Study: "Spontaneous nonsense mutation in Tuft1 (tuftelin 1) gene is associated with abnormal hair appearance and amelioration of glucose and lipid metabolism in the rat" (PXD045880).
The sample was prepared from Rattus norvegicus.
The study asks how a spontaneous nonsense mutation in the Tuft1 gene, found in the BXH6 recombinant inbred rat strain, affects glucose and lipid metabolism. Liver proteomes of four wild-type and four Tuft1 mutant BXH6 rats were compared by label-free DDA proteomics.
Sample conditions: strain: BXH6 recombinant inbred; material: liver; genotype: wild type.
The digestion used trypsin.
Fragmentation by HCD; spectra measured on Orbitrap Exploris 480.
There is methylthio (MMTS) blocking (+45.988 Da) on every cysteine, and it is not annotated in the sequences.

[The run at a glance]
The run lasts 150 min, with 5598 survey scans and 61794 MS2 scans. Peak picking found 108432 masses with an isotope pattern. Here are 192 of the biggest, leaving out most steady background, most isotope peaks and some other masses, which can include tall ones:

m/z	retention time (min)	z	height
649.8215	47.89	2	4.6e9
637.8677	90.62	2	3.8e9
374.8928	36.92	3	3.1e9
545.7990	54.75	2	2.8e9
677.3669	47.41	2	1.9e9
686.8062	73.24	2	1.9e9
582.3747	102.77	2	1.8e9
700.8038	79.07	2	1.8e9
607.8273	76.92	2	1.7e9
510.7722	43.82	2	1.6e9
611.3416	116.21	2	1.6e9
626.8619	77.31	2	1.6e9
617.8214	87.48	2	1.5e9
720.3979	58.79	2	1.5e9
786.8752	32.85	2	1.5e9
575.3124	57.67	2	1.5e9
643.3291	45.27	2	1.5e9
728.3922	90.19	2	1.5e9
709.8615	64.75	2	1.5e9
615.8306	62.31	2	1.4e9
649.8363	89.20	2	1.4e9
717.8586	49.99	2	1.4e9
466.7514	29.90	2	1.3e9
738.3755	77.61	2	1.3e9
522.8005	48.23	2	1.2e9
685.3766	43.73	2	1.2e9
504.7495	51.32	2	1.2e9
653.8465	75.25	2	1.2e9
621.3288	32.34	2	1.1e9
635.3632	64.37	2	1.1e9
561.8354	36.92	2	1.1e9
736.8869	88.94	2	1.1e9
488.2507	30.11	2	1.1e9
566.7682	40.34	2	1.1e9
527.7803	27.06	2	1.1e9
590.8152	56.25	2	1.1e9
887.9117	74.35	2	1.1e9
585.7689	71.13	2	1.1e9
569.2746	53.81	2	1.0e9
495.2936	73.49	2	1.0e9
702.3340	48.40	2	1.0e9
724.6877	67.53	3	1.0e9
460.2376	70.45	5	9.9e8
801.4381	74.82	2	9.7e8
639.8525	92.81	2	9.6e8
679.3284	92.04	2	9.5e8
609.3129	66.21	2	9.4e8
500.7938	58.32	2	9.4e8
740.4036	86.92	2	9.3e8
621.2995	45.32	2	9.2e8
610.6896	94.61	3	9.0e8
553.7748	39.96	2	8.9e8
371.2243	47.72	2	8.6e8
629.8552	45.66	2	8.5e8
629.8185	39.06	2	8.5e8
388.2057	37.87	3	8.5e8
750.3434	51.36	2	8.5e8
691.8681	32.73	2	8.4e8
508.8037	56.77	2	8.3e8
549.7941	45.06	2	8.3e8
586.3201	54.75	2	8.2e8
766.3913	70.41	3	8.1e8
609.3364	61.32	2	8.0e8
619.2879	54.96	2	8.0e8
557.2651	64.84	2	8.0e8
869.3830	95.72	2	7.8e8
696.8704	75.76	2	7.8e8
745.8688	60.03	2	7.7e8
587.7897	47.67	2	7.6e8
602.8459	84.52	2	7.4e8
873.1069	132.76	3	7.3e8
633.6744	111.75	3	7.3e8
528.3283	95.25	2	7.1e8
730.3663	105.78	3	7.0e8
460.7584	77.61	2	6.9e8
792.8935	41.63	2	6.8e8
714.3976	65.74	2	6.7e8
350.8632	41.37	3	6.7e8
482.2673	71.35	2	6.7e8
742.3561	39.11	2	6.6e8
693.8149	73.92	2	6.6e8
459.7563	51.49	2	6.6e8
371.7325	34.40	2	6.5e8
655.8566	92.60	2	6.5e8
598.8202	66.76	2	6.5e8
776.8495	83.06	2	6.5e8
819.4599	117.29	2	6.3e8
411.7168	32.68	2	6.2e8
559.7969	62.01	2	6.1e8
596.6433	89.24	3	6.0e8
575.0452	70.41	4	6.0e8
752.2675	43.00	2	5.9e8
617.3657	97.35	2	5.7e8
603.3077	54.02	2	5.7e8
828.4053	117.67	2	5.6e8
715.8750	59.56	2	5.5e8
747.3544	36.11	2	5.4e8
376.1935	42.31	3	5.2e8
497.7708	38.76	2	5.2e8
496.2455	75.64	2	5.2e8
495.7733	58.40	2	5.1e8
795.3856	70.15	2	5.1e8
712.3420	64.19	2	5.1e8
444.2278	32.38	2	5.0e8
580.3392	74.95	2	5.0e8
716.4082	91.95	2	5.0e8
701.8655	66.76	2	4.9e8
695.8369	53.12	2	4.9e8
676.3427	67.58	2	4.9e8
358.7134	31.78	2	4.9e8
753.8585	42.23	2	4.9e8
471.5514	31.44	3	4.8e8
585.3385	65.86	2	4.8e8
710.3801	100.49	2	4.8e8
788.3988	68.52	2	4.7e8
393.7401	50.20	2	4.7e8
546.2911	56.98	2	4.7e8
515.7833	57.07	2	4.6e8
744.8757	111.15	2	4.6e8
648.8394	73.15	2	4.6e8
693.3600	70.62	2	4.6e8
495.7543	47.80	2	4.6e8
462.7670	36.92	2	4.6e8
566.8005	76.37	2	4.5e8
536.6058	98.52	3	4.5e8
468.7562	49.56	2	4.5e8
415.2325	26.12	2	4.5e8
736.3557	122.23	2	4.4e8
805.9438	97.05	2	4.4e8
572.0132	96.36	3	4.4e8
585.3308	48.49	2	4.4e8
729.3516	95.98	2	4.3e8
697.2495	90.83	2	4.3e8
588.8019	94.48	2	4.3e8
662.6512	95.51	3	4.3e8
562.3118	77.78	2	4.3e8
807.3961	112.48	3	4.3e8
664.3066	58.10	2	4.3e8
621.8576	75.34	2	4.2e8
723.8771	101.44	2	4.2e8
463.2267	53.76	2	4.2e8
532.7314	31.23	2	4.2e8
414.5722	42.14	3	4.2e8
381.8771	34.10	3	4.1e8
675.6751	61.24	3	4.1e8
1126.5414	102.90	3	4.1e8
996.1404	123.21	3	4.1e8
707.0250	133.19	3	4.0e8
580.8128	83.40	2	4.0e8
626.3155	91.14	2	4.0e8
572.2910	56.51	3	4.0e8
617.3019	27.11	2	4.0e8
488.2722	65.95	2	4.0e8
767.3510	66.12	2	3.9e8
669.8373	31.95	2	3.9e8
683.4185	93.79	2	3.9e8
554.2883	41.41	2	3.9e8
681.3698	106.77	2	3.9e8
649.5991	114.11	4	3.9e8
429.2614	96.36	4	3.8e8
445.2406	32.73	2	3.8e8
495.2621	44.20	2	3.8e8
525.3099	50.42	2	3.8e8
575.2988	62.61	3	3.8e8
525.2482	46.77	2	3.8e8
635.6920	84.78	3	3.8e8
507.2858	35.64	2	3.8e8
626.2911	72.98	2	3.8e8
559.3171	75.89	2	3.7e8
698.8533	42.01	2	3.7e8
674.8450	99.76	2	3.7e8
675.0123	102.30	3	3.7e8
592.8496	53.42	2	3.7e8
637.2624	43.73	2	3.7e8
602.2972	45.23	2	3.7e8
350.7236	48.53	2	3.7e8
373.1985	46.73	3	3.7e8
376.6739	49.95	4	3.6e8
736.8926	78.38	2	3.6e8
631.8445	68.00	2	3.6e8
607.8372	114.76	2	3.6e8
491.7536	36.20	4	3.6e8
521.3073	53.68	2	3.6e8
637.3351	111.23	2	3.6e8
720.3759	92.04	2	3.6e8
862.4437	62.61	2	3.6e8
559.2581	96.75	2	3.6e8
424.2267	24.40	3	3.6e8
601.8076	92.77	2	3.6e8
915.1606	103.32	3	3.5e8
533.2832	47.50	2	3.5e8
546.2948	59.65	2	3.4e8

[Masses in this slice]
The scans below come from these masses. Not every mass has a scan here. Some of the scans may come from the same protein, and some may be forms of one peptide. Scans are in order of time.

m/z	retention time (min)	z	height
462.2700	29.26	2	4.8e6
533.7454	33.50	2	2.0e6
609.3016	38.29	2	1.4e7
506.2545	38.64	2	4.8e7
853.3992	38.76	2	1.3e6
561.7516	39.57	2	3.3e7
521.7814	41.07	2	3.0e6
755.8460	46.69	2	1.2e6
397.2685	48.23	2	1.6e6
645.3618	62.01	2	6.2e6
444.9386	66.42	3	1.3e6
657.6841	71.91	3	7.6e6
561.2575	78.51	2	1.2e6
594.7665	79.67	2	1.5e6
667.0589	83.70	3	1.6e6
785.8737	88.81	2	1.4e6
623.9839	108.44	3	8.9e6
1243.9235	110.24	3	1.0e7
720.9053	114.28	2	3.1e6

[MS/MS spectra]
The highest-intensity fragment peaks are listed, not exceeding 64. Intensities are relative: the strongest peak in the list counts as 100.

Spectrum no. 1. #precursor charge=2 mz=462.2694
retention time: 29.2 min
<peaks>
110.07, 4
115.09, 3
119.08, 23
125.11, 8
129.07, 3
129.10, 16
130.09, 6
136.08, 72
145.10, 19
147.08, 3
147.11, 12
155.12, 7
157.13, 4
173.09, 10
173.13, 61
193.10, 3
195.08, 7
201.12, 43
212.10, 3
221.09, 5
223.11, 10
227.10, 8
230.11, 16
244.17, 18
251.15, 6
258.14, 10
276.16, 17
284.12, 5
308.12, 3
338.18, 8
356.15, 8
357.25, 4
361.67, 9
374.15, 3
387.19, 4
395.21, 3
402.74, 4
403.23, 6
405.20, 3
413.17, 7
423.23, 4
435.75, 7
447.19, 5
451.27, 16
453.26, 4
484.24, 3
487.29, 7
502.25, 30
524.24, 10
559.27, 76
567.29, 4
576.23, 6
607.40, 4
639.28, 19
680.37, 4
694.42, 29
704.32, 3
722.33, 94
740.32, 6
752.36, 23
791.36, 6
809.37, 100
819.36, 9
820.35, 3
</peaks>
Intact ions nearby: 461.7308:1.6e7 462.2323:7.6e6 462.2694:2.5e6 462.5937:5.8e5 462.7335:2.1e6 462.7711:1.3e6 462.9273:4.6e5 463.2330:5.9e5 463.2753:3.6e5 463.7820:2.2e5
Leading candidate: TQSLHLPK - good, 90%
From: Threonine synthase-like 2 (Thnsl2, Q5M7T9)
What each peak is: 694.42 -> y6, 244.17 -> y2, 129.10 -> y1-H2O, 230.11 -> b2, 147.11 -> y1, 403.23 -> y7-NH3++, 130.09 -> y1-NH3, 567.29 -> b5, 110.07 -> immonium H, 357.25 -> y3, 680.37 -> b6, 402.74 -> y7-H2O++, 453.26 -> parent-H2O++, 607.40 -> y5, 212.10 -> b2-H2O
Probably co-isolated: LSYGPEEK (2+, m/z 461.73): 201.12 -> b2, 276.16 -> y2, 405.20 -> y3, 502.25 -> y4, 559.27 -> y5, 722.33 -> y6, 809.37 -> y7

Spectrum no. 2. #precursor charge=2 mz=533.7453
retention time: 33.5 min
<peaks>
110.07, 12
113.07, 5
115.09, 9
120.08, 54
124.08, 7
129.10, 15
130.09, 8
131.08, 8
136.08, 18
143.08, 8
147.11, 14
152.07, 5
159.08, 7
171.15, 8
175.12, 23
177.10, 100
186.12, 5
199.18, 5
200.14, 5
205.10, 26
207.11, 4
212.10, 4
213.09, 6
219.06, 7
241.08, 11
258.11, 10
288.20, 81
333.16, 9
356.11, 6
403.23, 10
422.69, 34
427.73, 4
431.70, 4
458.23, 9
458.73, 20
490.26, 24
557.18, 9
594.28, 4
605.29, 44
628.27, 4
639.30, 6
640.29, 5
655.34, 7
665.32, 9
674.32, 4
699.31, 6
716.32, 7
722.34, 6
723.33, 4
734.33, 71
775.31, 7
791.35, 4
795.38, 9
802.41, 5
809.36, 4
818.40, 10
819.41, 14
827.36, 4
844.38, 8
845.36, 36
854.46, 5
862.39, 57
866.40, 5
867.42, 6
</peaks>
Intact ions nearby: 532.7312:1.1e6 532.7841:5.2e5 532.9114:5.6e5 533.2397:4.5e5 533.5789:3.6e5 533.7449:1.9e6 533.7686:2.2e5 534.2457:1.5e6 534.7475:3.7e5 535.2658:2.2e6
Leading candidate: GFQEDSDIR - firm, 99%
From: Endoplasmic reticulum transmembrane helix translocase (Atp13a1, A6KAB6)
What each peak is: 177.10 -> a2, 288.20 -> y2, 734.33 -> y6, 862.39 -> y7, 120.08 -> immonium F, 605.29 -> y5, 845.36 -> y7-NH3, 422.69 -> y7-H2O++, 205.10 -> b2, 490.26 -> y4, 175.12 -> y1, 258.11 -> int(QE), 403.23 -> y3, 333.16 -> b3, 844.38 -> y7-H2O, 716.32 -> y6-H2O, 431.70 -> y7++

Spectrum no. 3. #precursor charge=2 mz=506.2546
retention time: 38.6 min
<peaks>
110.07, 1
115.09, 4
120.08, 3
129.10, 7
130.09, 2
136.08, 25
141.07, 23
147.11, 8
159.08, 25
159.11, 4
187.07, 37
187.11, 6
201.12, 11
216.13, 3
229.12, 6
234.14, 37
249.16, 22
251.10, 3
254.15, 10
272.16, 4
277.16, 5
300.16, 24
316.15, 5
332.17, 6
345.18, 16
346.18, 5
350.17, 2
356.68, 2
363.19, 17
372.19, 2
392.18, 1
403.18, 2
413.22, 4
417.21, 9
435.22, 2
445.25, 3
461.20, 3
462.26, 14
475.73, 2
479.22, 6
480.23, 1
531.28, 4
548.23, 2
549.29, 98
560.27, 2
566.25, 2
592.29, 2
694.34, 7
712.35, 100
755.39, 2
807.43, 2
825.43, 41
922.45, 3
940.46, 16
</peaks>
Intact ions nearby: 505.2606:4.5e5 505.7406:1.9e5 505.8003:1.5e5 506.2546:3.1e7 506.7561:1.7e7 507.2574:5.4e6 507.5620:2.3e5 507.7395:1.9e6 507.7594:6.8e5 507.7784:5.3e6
Leading candidate: ADLYSVESK - firm, 99%
From: Omega-amidase NIT2 (Nit2, Q497B0)
What each peak is: 712.35 -> y6, 549.29 -> y5, 825.43 -> y7, 187.07 -> b2, 234.14 -> y2, 159.08 -> a2, 136.08 -> immonium Y, 300.16 -> b3, 249.16 -> int(LY-CO), 363.19 -> y3, 940.46 -> y8, 345.18 -> y3-H2O, 462.26 -> y4, 201.12 -> int(DL-CO), 147.11 -> y1, 129.10 -> y1-H2O, 694.34 -> y6-H2O, 229.12 -> int(DL), 187.11 -> int(SV), 479.22 -> int(DLYS), 277.16 -> int(LY), 316.15 -> int(SVE), 272.16 -> a3, 413.22 -> y7++, 531.28 -> y5-H2O, 159.11 -> int(SV-CO), 216.13 -> y2-H2O, 251.10 -> int(YS), 922.45 -> y8-H2O, 807.43 -> y7-H2O, 403.18 -> int(SVES), 130.09 -> y1-NH3, 350.17 -> int(YSV), 356.68 -> y6++, 392.18 -> int(DLY)

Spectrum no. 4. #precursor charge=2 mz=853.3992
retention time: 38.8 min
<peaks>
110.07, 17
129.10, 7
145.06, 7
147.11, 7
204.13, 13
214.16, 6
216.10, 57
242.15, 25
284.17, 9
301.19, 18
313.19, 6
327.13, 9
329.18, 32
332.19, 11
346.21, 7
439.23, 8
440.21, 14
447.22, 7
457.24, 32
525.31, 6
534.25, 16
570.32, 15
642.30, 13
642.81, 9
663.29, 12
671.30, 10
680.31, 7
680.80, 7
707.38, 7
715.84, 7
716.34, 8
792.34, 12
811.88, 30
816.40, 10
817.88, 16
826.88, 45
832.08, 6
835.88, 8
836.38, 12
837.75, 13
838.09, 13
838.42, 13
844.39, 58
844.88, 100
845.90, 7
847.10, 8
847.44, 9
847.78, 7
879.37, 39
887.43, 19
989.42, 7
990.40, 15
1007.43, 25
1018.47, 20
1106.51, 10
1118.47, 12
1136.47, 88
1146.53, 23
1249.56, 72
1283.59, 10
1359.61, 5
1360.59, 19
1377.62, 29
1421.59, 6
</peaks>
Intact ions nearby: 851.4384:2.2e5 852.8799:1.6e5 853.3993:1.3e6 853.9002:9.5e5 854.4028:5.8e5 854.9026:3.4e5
Leading candidate: SGALQIEQSEESDQGK - firm, 99%
From: protein-tyrosine-phosphatase (Ptprd, A0A8I6A6R5)
What each peak is: 844.88 -> parent-NH3++, 1136.47 -> y10, 1249.56 -> y11, 844.39 -> parent-H2O++, 216.10 -> b3, 879.37 -> y8, 457.24 -> b5, 329.18 -> b4, 1377.62 -> y12, 1007.43 -> y9, 242.15 -> int(LQ), 1360.59 -> y12-NH3, 301.19 -> a4, 534.25 -> y5, 570.32 -> b6, 990.40 -> y9-NH3, 440.21 -> b5-NH3, 204.13 -> y2, 792.34 -> y7, 663.29 -> y6, 1118.47 -> y10-H2O, 332.19 -> y3, 439.23 -> b5-H2O, 680.31 -> y12-H2O++, 147.11 -> y1, 989.42 -> y9-H2O, 447.22 -> y4, 680.80 -> y12-NH3++, 129.10 -> y1-H2O, 145.06 -> b2, 313.19 -> int(ALQ), 214.16 -> int(LQ-CO), 1359.61 -> y12-H2O

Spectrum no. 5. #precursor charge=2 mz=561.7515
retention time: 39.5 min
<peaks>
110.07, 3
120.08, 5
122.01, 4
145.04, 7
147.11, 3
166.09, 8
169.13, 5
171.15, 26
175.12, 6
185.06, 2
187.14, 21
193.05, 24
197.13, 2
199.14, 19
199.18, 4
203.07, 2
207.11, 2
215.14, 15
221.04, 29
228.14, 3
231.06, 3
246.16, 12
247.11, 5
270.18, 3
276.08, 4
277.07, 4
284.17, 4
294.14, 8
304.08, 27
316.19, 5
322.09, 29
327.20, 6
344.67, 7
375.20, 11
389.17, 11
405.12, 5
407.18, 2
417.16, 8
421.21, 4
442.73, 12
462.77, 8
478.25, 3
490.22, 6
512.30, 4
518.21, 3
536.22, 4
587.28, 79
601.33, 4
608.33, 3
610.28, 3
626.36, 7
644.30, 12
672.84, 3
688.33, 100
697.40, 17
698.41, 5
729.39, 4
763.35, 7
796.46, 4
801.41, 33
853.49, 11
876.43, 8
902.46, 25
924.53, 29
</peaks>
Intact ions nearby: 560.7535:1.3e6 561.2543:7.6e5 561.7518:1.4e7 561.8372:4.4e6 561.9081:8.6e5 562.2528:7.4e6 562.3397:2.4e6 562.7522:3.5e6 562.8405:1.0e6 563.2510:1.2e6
Leading candidate: CATITPDEAR - firm, 99%
From: Isocitrate dehydrogenase [NADP], mitochondrial (Idh2, P56574)
What each peak is: 688.33 -> y6, 587.28 -> y5, 801.41 -> y7, 221.04 -> b2, 322.09 -> b3, 304.08 -> b3-H2O, 902.46 -> y8, 193.05 -> a2, 187.14 -> int(TI-CO), 215.14 -> int(TI), 442.73 -> y8-H2O++, 246.16 -> y2, 375.20 -> y3, 294.14 -> y5++, 417.16 -> b4-H2O, 344.67 -> y6++, 175.12 -> y1, 490.22 -> y4, 316.19 -> int(TIT), 122.01 -> a1, 536.22 -> b5, 478.25 -> y9-H2O++, 518.21 -> b5-H2O, 197.13 -> int(TI-H2O)
Probably co-isolated: VVAGVASALAHK (2+, m/z 561.84): 147.11 -> y1, 199.14 -> b2, 270.18 -> b3, 284.17 -> y2, 327.20 -> b4, 626.36 -> y6, 697.40 -> y7, 796.46 -> y8, 853.49 -> y9, 924.53 -> y10

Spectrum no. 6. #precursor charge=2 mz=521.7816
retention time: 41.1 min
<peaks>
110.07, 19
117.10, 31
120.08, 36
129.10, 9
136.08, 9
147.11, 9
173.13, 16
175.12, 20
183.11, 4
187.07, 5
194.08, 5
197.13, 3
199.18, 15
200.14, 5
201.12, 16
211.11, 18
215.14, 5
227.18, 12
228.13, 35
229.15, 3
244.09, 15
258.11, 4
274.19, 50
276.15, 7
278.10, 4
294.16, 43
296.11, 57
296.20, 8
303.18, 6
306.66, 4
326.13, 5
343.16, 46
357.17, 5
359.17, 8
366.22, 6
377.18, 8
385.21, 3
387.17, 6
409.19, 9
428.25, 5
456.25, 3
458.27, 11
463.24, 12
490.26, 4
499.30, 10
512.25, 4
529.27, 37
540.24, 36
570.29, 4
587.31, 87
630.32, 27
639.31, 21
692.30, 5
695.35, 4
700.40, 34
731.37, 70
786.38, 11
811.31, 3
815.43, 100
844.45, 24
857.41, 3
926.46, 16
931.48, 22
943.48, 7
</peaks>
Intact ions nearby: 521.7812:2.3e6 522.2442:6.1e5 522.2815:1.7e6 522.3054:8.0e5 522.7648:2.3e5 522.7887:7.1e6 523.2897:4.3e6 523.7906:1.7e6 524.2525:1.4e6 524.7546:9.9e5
Leading candidate: VQDLPTDVR - firm, 99%
From: Peroxisomal ATPase PEX6 (Pex6, P54777)
What each peak is: 815.43 -> y7, 587.31 -> y5, 274.19 -> y2, 343.16 -> b3, 228.13 -> b2, 700.40 -> y6, 175.12 -> y1, 211.11 -> b2-NH3, 926.46 -> y8-NH3, 244.09 -> int(QD), 463.24 -> y8-H2O++, 943.48 -> y8, 326.13 -> b3-NH3, 428.25 -> a4, 357.17 -> int(QDL), 200.14 -> a2, 570.29 -> y5-NH3, 490.26 -> y4, 456.25 -> b4

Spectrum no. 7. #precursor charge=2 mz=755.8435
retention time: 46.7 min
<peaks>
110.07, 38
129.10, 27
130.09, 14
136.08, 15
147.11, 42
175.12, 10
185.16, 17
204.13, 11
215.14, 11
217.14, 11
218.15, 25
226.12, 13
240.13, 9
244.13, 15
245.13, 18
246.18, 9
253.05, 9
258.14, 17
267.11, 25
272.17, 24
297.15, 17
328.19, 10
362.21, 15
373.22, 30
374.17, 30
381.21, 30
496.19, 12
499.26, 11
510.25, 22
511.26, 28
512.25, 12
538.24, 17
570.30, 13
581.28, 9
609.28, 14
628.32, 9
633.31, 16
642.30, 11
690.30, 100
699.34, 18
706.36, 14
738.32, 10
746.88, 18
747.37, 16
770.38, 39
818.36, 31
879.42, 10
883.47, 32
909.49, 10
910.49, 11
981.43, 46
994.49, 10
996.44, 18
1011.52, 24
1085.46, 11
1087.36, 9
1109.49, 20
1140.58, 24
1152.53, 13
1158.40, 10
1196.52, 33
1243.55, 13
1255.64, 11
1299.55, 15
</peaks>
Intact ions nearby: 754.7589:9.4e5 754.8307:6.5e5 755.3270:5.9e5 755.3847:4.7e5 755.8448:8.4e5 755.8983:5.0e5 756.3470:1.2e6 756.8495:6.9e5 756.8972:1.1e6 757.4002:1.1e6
Leading candidate: AATASQYQPACPTR - firm, 99%
From: Protein N-terminal glutamine amidohydrolase (Ntaq1, Q5BJV9)
What each peak is: 690.30 -> y6, 981.43 -> y8, 1196.52 -> y10, 818.36 -> y7, 373.22 -> y3, 1109.49 -> y9, 297.15 -> b4-H2O, 244.13 -> b3, 136.08 -> immonium Y, 226.12 -> b3-H2O, 512.25 -> b6-H2O, 175.12 -> y1

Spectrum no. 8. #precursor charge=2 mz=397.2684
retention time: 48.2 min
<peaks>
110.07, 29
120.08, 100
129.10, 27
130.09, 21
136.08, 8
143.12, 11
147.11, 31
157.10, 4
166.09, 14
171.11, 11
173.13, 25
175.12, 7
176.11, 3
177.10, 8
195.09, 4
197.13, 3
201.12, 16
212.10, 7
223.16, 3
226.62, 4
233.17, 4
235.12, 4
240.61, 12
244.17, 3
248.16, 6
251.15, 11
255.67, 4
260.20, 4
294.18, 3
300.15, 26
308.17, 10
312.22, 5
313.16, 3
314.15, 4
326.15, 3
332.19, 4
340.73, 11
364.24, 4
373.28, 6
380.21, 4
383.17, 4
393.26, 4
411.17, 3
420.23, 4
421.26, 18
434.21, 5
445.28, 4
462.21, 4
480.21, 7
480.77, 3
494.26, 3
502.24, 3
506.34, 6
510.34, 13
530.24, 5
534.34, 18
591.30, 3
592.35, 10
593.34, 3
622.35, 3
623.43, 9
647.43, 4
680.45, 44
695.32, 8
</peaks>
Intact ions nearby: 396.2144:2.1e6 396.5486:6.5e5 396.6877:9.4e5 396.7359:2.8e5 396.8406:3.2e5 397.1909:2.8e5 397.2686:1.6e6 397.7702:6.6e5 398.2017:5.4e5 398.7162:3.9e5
Leading candidate: LGLHLLK - firm, 99%
From: Peroxisomal ATPase PEX6 (Pex6, P54777)
What each peak is: 680.45 -> y6, 147.11 -> y1, 110.07 -> immonium H, 129.10 -> y1-H2O, 130.09 -> y1-NH3, 421.26 -> b4, 534.34 -> b5, 510.34 -> y4, 143.12 -> a2, 171.11 -> b2, 340.73 -> y6++, 308.17 -> int(GLH), 623.43 -> y5, 373.28 -> y3, 312.22 -> y5++, 393.26 -> a4, 260.20 -> y2, 364.24 -> int(LHL), 255.67 -> y4++, 647.43 -> b6

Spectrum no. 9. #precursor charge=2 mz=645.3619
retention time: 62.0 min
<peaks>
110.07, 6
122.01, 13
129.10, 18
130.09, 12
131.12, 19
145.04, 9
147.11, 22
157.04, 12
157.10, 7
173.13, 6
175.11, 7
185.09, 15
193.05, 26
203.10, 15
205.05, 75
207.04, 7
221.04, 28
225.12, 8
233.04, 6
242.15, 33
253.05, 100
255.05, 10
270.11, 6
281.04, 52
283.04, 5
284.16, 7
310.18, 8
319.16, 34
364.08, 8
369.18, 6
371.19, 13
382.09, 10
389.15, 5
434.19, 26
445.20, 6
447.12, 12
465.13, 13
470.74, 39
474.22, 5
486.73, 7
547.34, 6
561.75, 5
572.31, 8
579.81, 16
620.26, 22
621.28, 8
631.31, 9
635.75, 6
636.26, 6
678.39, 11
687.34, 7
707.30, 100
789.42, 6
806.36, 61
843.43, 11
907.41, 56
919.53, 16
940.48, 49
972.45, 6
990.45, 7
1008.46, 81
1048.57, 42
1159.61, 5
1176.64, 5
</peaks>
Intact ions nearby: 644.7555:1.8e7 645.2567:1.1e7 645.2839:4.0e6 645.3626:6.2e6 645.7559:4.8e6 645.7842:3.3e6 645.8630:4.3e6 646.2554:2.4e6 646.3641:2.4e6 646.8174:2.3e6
Leading candidate: IQELQMTTVVK - firm, 99%
From: Threonine synthase-like 2 (Thnsl2, Q5M7T9)
What each peak is: 1048.57 -> y9, 242.15 -> b2, 147.11 -> y1, 129.10 -> y1-H2O, 919.53 -> y8, 579.81 -> y10-H2O++, 371.19 -> b3, 130.09 -> y1-NH3, 678.39 -> y6, 225.12 -> b2-NH3, 547.34 -> y5, 789.42 -> y7-NH3, 1159.61 -> y10-NH3, 1176.64 -> y10
Probably co-isolated: ACEPGVDYVYK (2+, m/z 645.28): 221.04 -> b2, 310.18 -> y2, 572.31 -> y4, 687.34 -> y5, 843.43 -> y7, 940.48 -> y8

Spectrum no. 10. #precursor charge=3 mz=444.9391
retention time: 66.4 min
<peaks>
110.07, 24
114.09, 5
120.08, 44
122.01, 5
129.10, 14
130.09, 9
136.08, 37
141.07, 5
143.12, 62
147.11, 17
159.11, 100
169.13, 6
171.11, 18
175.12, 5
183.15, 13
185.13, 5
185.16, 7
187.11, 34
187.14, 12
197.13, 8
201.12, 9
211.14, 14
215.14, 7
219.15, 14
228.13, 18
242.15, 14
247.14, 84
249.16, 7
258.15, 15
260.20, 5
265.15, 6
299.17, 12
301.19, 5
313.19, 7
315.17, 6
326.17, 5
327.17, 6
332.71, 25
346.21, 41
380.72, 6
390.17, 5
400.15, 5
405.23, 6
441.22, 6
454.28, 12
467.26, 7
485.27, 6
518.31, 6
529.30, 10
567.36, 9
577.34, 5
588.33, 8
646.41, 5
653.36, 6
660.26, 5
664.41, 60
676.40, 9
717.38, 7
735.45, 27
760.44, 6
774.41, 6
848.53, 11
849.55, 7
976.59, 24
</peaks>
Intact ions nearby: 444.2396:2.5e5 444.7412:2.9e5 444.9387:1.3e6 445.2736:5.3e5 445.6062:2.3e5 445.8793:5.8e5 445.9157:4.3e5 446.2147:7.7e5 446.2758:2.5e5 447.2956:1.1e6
Leading candidate: SVAVGALAPLGHLK - firm, 99%
From: Immunoglobulin superfamily containing leucine-rich repeat (Islr, A0ABK0L7S8)
What each peak is: 159.11 -> a2, 664.41 -> y6, 187.11 -> b2, 735.45 -> y7, 332.71 -> y6++, 110.07 -> immonium H, 976.59 -> y10, 228.13 -> int(AVG), 147.11 -> y1, 258.15 -> b3, 242.15 -> int(GAL), 129.10 -> y1-H2O, 454.28 -> y4, 299.17 -> int(AVGA), 848.53 -> y8, 130.09 -> y1-NH3, 567.36 -> y5, 467.26 -> b6-H2O, 313.19 -> int(GALA), 518.31 -> int(PLGHL), 485.27 -> b6, 405.23 -> int(PLGH), 260.20 -> y2

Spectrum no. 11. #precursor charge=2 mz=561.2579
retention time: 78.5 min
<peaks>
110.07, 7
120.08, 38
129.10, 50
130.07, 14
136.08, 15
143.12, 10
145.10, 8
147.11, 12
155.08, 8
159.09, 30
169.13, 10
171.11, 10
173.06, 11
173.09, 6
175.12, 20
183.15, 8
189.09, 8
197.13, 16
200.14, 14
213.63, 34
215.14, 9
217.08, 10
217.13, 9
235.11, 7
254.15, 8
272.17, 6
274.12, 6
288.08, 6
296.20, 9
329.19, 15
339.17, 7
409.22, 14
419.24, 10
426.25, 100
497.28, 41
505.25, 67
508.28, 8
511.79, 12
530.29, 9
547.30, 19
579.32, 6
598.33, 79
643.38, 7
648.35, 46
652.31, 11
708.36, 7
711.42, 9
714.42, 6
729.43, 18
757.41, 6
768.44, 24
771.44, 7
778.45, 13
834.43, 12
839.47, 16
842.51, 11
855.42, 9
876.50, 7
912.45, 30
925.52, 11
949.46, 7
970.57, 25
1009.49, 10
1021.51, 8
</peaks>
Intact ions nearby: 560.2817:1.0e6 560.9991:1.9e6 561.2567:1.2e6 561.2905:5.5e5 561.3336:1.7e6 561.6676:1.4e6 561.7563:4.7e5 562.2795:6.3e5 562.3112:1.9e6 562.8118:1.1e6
Leading candidate: GDDWTQMLR - good, 90%
From: Threonine synthase-like 2 (Thnsl2, Q5M7T9)
What each peak is: 648.35 -> y5, 159.09 -> immonium W, 175.12 -> y1, 547.30 -> y4, 834.43 -> y6, 173.06 -> b2, 419.24 -> y3, 949.46 -> y7, 288.08 -> b3

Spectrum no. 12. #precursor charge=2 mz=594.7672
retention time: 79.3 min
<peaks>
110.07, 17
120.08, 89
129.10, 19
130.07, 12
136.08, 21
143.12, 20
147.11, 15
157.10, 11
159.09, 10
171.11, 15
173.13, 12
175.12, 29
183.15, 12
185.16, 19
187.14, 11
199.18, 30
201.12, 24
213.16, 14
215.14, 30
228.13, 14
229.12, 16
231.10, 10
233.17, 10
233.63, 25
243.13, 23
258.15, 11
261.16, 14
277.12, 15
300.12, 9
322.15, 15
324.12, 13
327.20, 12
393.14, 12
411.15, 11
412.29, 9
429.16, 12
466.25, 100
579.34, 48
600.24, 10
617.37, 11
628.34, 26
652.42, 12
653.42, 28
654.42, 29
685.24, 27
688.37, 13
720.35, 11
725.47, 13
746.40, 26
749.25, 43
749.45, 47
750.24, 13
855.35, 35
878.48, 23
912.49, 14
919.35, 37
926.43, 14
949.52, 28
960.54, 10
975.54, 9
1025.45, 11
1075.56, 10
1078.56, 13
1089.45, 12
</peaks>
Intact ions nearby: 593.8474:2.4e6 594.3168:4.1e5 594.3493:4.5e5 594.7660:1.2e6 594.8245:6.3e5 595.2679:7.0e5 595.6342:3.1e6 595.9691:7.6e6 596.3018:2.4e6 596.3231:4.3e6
Leading candidate: VGLGICYDM[Oxidation]R - firm, 99%
From: Omega-amidase NIT2 (Nit2, Q497B0)
What each peak is: 749.25 -> y5, 919.35 -> y7, 855.35 -> y7-CH4SO, 175.12 -> y1, 685.24 -> y5-CH4SO, 136.08 -> immonium Y, 129.10 -> a2, 322.15 -> y2, 1089.45 -> y9, 327.20 -> b4, 258.15 -> y2-CH4SO, 1025.45 -> y9-CH4SO, 157.10 -> b2, 600.24 -> y4
Probably co-isolated: ESTELFEAEGILPGHR (3+, m/z 595.63): 466.25 -> y4, 579.34 -> y5, 749.45 -> y7, 878.48 -> y8, 949.52 -> y9, 1078.56 -> y10

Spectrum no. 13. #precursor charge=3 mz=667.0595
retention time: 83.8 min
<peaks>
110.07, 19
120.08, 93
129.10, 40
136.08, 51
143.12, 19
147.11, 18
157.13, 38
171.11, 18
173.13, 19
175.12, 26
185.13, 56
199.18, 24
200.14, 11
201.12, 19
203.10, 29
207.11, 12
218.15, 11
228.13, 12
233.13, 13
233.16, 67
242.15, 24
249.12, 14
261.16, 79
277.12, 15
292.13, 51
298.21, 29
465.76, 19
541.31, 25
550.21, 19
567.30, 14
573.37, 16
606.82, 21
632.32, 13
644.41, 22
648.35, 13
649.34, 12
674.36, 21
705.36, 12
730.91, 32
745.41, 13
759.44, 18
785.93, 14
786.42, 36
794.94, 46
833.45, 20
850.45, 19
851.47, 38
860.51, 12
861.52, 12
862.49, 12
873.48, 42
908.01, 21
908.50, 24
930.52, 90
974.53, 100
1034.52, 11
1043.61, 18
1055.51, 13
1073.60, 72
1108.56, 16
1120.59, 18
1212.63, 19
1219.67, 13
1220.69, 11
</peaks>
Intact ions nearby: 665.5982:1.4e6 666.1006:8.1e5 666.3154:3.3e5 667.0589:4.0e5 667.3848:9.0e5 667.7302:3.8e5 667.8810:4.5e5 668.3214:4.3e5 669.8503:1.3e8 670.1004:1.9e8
Leading candidate: LALIQLQVSSIKSDNITR - firm, 99%
From: Omega-amidase NIT2 (Nit2, Q497B0)
What each peak is: 185.13 -> b2, 794.94 -> y14++, 851.47 -> y15++, 157.13 -> a2, 786.42 -> y14-NH3++, 730.91 -> y13++, 298.21 -> b3, 175.12 -> y1, 908.01 -> y16++, 674.36 -> y12++, 833.45 -> y7, 1120.59 -> y10, 785.93 -> y14-H2O++, 1219.67 -> y11, 862.49 -> b16++, 705.36 -> y6

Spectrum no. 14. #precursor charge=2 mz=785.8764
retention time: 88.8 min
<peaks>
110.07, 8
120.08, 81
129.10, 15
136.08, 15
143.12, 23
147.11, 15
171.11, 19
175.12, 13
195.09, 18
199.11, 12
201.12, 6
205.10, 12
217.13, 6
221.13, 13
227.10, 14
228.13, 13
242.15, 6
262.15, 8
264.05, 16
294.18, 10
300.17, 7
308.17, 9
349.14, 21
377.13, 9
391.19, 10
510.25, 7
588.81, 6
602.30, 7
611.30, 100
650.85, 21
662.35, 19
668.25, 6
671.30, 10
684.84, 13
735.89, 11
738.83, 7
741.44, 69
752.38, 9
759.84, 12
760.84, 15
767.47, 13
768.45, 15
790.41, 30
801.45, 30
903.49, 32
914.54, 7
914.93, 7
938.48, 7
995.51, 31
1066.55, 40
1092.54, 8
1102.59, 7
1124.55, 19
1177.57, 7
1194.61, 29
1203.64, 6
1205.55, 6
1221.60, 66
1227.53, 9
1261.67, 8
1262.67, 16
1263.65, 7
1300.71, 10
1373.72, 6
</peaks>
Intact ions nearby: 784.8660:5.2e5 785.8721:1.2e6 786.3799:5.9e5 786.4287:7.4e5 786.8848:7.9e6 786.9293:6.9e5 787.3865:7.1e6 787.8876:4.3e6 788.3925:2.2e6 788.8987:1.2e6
Leading candidate: CGGIQYLQSAIESR - firm, 99%
From: Unconventional myosin-VI (Myo6, A0A8I6ACM8)
What each peak is: 1066.55 -> y9, 903.49 -> y8, 790.41 -> y7, 1194.61 -> y10, 349.14 -> a4, 662.35 -> y6, 264.05 -> b3, 136.08 -> immonium Y, 175.12 -> y1, 228.13 -> int(GGI), 391.19 -> y3, 377.13 -> b4, 262.15 -> y2, 1177.57 -> y10-NH3, 668.25 -> b6, 588.81 -> y10-H2O++

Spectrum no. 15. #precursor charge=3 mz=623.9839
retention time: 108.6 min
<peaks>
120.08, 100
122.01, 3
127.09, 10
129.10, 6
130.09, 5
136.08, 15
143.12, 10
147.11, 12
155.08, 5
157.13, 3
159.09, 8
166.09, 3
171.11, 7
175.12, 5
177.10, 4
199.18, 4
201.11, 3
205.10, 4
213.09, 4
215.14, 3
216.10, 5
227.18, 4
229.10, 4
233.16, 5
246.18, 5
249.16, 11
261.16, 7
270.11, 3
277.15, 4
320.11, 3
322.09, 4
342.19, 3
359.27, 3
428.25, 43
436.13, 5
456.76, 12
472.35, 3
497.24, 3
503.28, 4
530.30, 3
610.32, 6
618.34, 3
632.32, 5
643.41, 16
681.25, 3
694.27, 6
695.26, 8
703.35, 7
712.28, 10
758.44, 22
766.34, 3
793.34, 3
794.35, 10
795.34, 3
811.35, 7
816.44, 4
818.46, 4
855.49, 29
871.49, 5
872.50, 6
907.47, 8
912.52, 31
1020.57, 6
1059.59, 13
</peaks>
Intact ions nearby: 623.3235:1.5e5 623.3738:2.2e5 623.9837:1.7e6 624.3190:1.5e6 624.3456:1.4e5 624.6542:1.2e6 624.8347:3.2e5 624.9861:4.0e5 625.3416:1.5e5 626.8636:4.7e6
Leading candidate: LYNTCAVFGPDGNLLVK - firm, 99%
From: Omega-amidase NIT2 (Nit2, Q497B0)
What each peak is: 120.08 -> immonium F, 428.25 -> y8++, 912.52 -> y9, 855.49 -> y8, 758.44 -> y7, 643.41 -> y6, 136.08 -> immonium Y, 1059.59 -> y10, 147.11 -> y1, 456.76 -> y9++, 249.16 -> a2, 143.12 -> int(AV-CO), 712.28 -> b6, 127.09 -> int(GP-CO), 695.26 -> b6-NH3, 171.11 -> int(AV), 811.35 -> b7, 694.27 -> b6-H2O, 610.32 -> int(PDGNLL), 129.10 -> y1-H2O, 246.18 -> y2, 216.10 -> int(NT), 436.13 -> int(NTCA), 155.08 -> int(GP), 130.09 -> y1-NH3, 199.18 -> int(LL-CO), 205.10 -> int(FG), 213.09 -> int(PD), 227.18 -> int(LL), 322.09 -> int(TCA), 277.15 -> b2, 177.10 -> int(FG-CO), 497.24 -> int(PDGNL), 359.27 -> y3, 472.35 -> y4, 320.11 -> int(CAV), 793.34 -> b7-H2O, 270.11 -> int(GPD), 530.30 -> y10++

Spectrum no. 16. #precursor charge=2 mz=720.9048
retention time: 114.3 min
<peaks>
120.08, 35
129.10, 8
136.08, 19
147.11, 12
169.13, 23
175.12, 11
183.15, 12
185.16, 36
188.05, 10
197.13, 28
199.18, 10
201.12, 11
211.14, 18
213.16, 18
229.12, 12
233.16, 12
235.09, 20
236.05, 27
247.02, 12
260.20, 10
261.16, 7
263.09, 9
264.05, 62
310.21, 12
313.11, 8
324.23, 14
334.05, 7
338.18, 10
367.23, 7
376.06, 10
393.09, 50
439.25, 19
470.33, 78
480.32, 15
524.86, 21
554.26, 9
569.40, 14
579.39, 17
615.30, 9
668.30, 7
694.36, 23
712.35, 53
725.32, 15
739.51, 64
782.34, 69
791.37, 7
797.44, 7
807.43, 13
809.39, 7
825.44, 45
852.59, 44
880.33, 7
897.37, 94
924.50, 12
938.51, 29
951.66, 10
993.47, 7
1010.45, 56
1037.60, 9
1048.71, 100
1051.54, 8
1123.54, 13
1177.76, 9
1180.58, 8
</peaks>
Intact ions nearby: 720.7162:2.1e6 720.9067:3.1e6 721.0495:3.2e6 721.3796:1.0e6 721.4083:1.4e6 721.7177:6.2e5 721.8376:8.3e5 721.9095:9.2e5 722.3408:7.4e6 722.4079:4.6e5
Leading candidate: NCEPVIGLVPILK - firm, 99%
From: Small ribosomal subunit protein uS7m (Mrps7, Q5I0K8)
What each peak is: 1048.71 -> y10, 470.33 -> y4, 739.51 -> y7, 264.05 -> b2, 393.09 -> b3, 852.59 -> y8, 236.05 -> a2, 524.86 -> y10++, 439.25 -> int(EPVI), 579.39 -> int(PVIGLV), 480.32 -> int(PVIGL), 569.40 -> y5, 324.23 -> int(PIL), 247.02 -> b2-NH3, 310.21 -> int(PVI), 147.11 -> y1, 260.20 -> y2, 376.06 -> b3-NH3, 951.66 -> y9, 1177.76 -> y11, 129.10 -> y1-H2O, 367.23 -> int(PVIG)

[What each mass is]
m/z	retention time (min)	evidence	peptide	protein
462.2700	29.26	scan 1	TQSLHLPK	Thnsl2
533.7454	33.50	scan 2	GFQEDSDIR	Atp13a1
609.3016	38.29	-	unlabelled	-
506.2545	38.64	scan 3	ADLYSVESK	Nit2
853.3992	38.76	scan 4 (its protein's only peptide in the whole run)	SGALQIEQSEESDQGK	Ptprd (rests on one peptide)
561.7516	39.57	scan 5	CATITPDEAR	Idh2
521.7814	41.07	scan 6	VQDLPTDVR	Pex6
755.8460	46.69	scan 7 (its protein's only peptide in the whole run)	AATASQYQPACPTR	Ntaq1 (rests on one peptide)
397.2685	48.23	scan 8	LGLHLLK	Pex6
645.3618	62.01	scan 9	IQELQMTTVVK	Thnsl2
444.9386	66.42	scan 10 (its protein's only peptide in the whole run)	SVAVGALAPLGHLK	Islr (rests on one peptide)
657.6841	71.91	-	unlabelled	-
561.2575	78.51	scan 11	GDDWTQMLR	Thnsl2
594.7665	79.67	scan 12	VGLGICYDM[Oxidation]R	Nit2
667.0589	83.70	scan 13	LALIQLQVSSIKSDNITR	Nit2
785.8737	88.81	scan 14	CGGIQYLQSAIESR	Myo6
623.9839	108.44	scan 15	LYNTCAVFGPDGNLLVK	Nit2
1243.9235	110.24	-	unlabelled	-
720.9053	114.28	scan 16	NCEPVIGLVPILK	Mrps7

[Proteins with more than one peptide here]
- Scans 1, 9 and 11: 3 peptides of Threonine synthase-like 2 (Thnsl2, Q5M7T9). These scans cover residues 173-183, 347-354 and 458-466 of its 485 residues.
- Scans 3, 12, 13 and 15: 4 peptides of Omega-amidase NIT2 (Nit2, Q497B0). These scans cover residues 6-23, 93-109, 148-157 and 266-274 of its 276 residues.
- Scans 6 and 8: 2 peptides of Peroxisomal ATPase PEX6 (Pex6, P54777). These scans cover residues 487-493 and 576-584 of its 978 residues.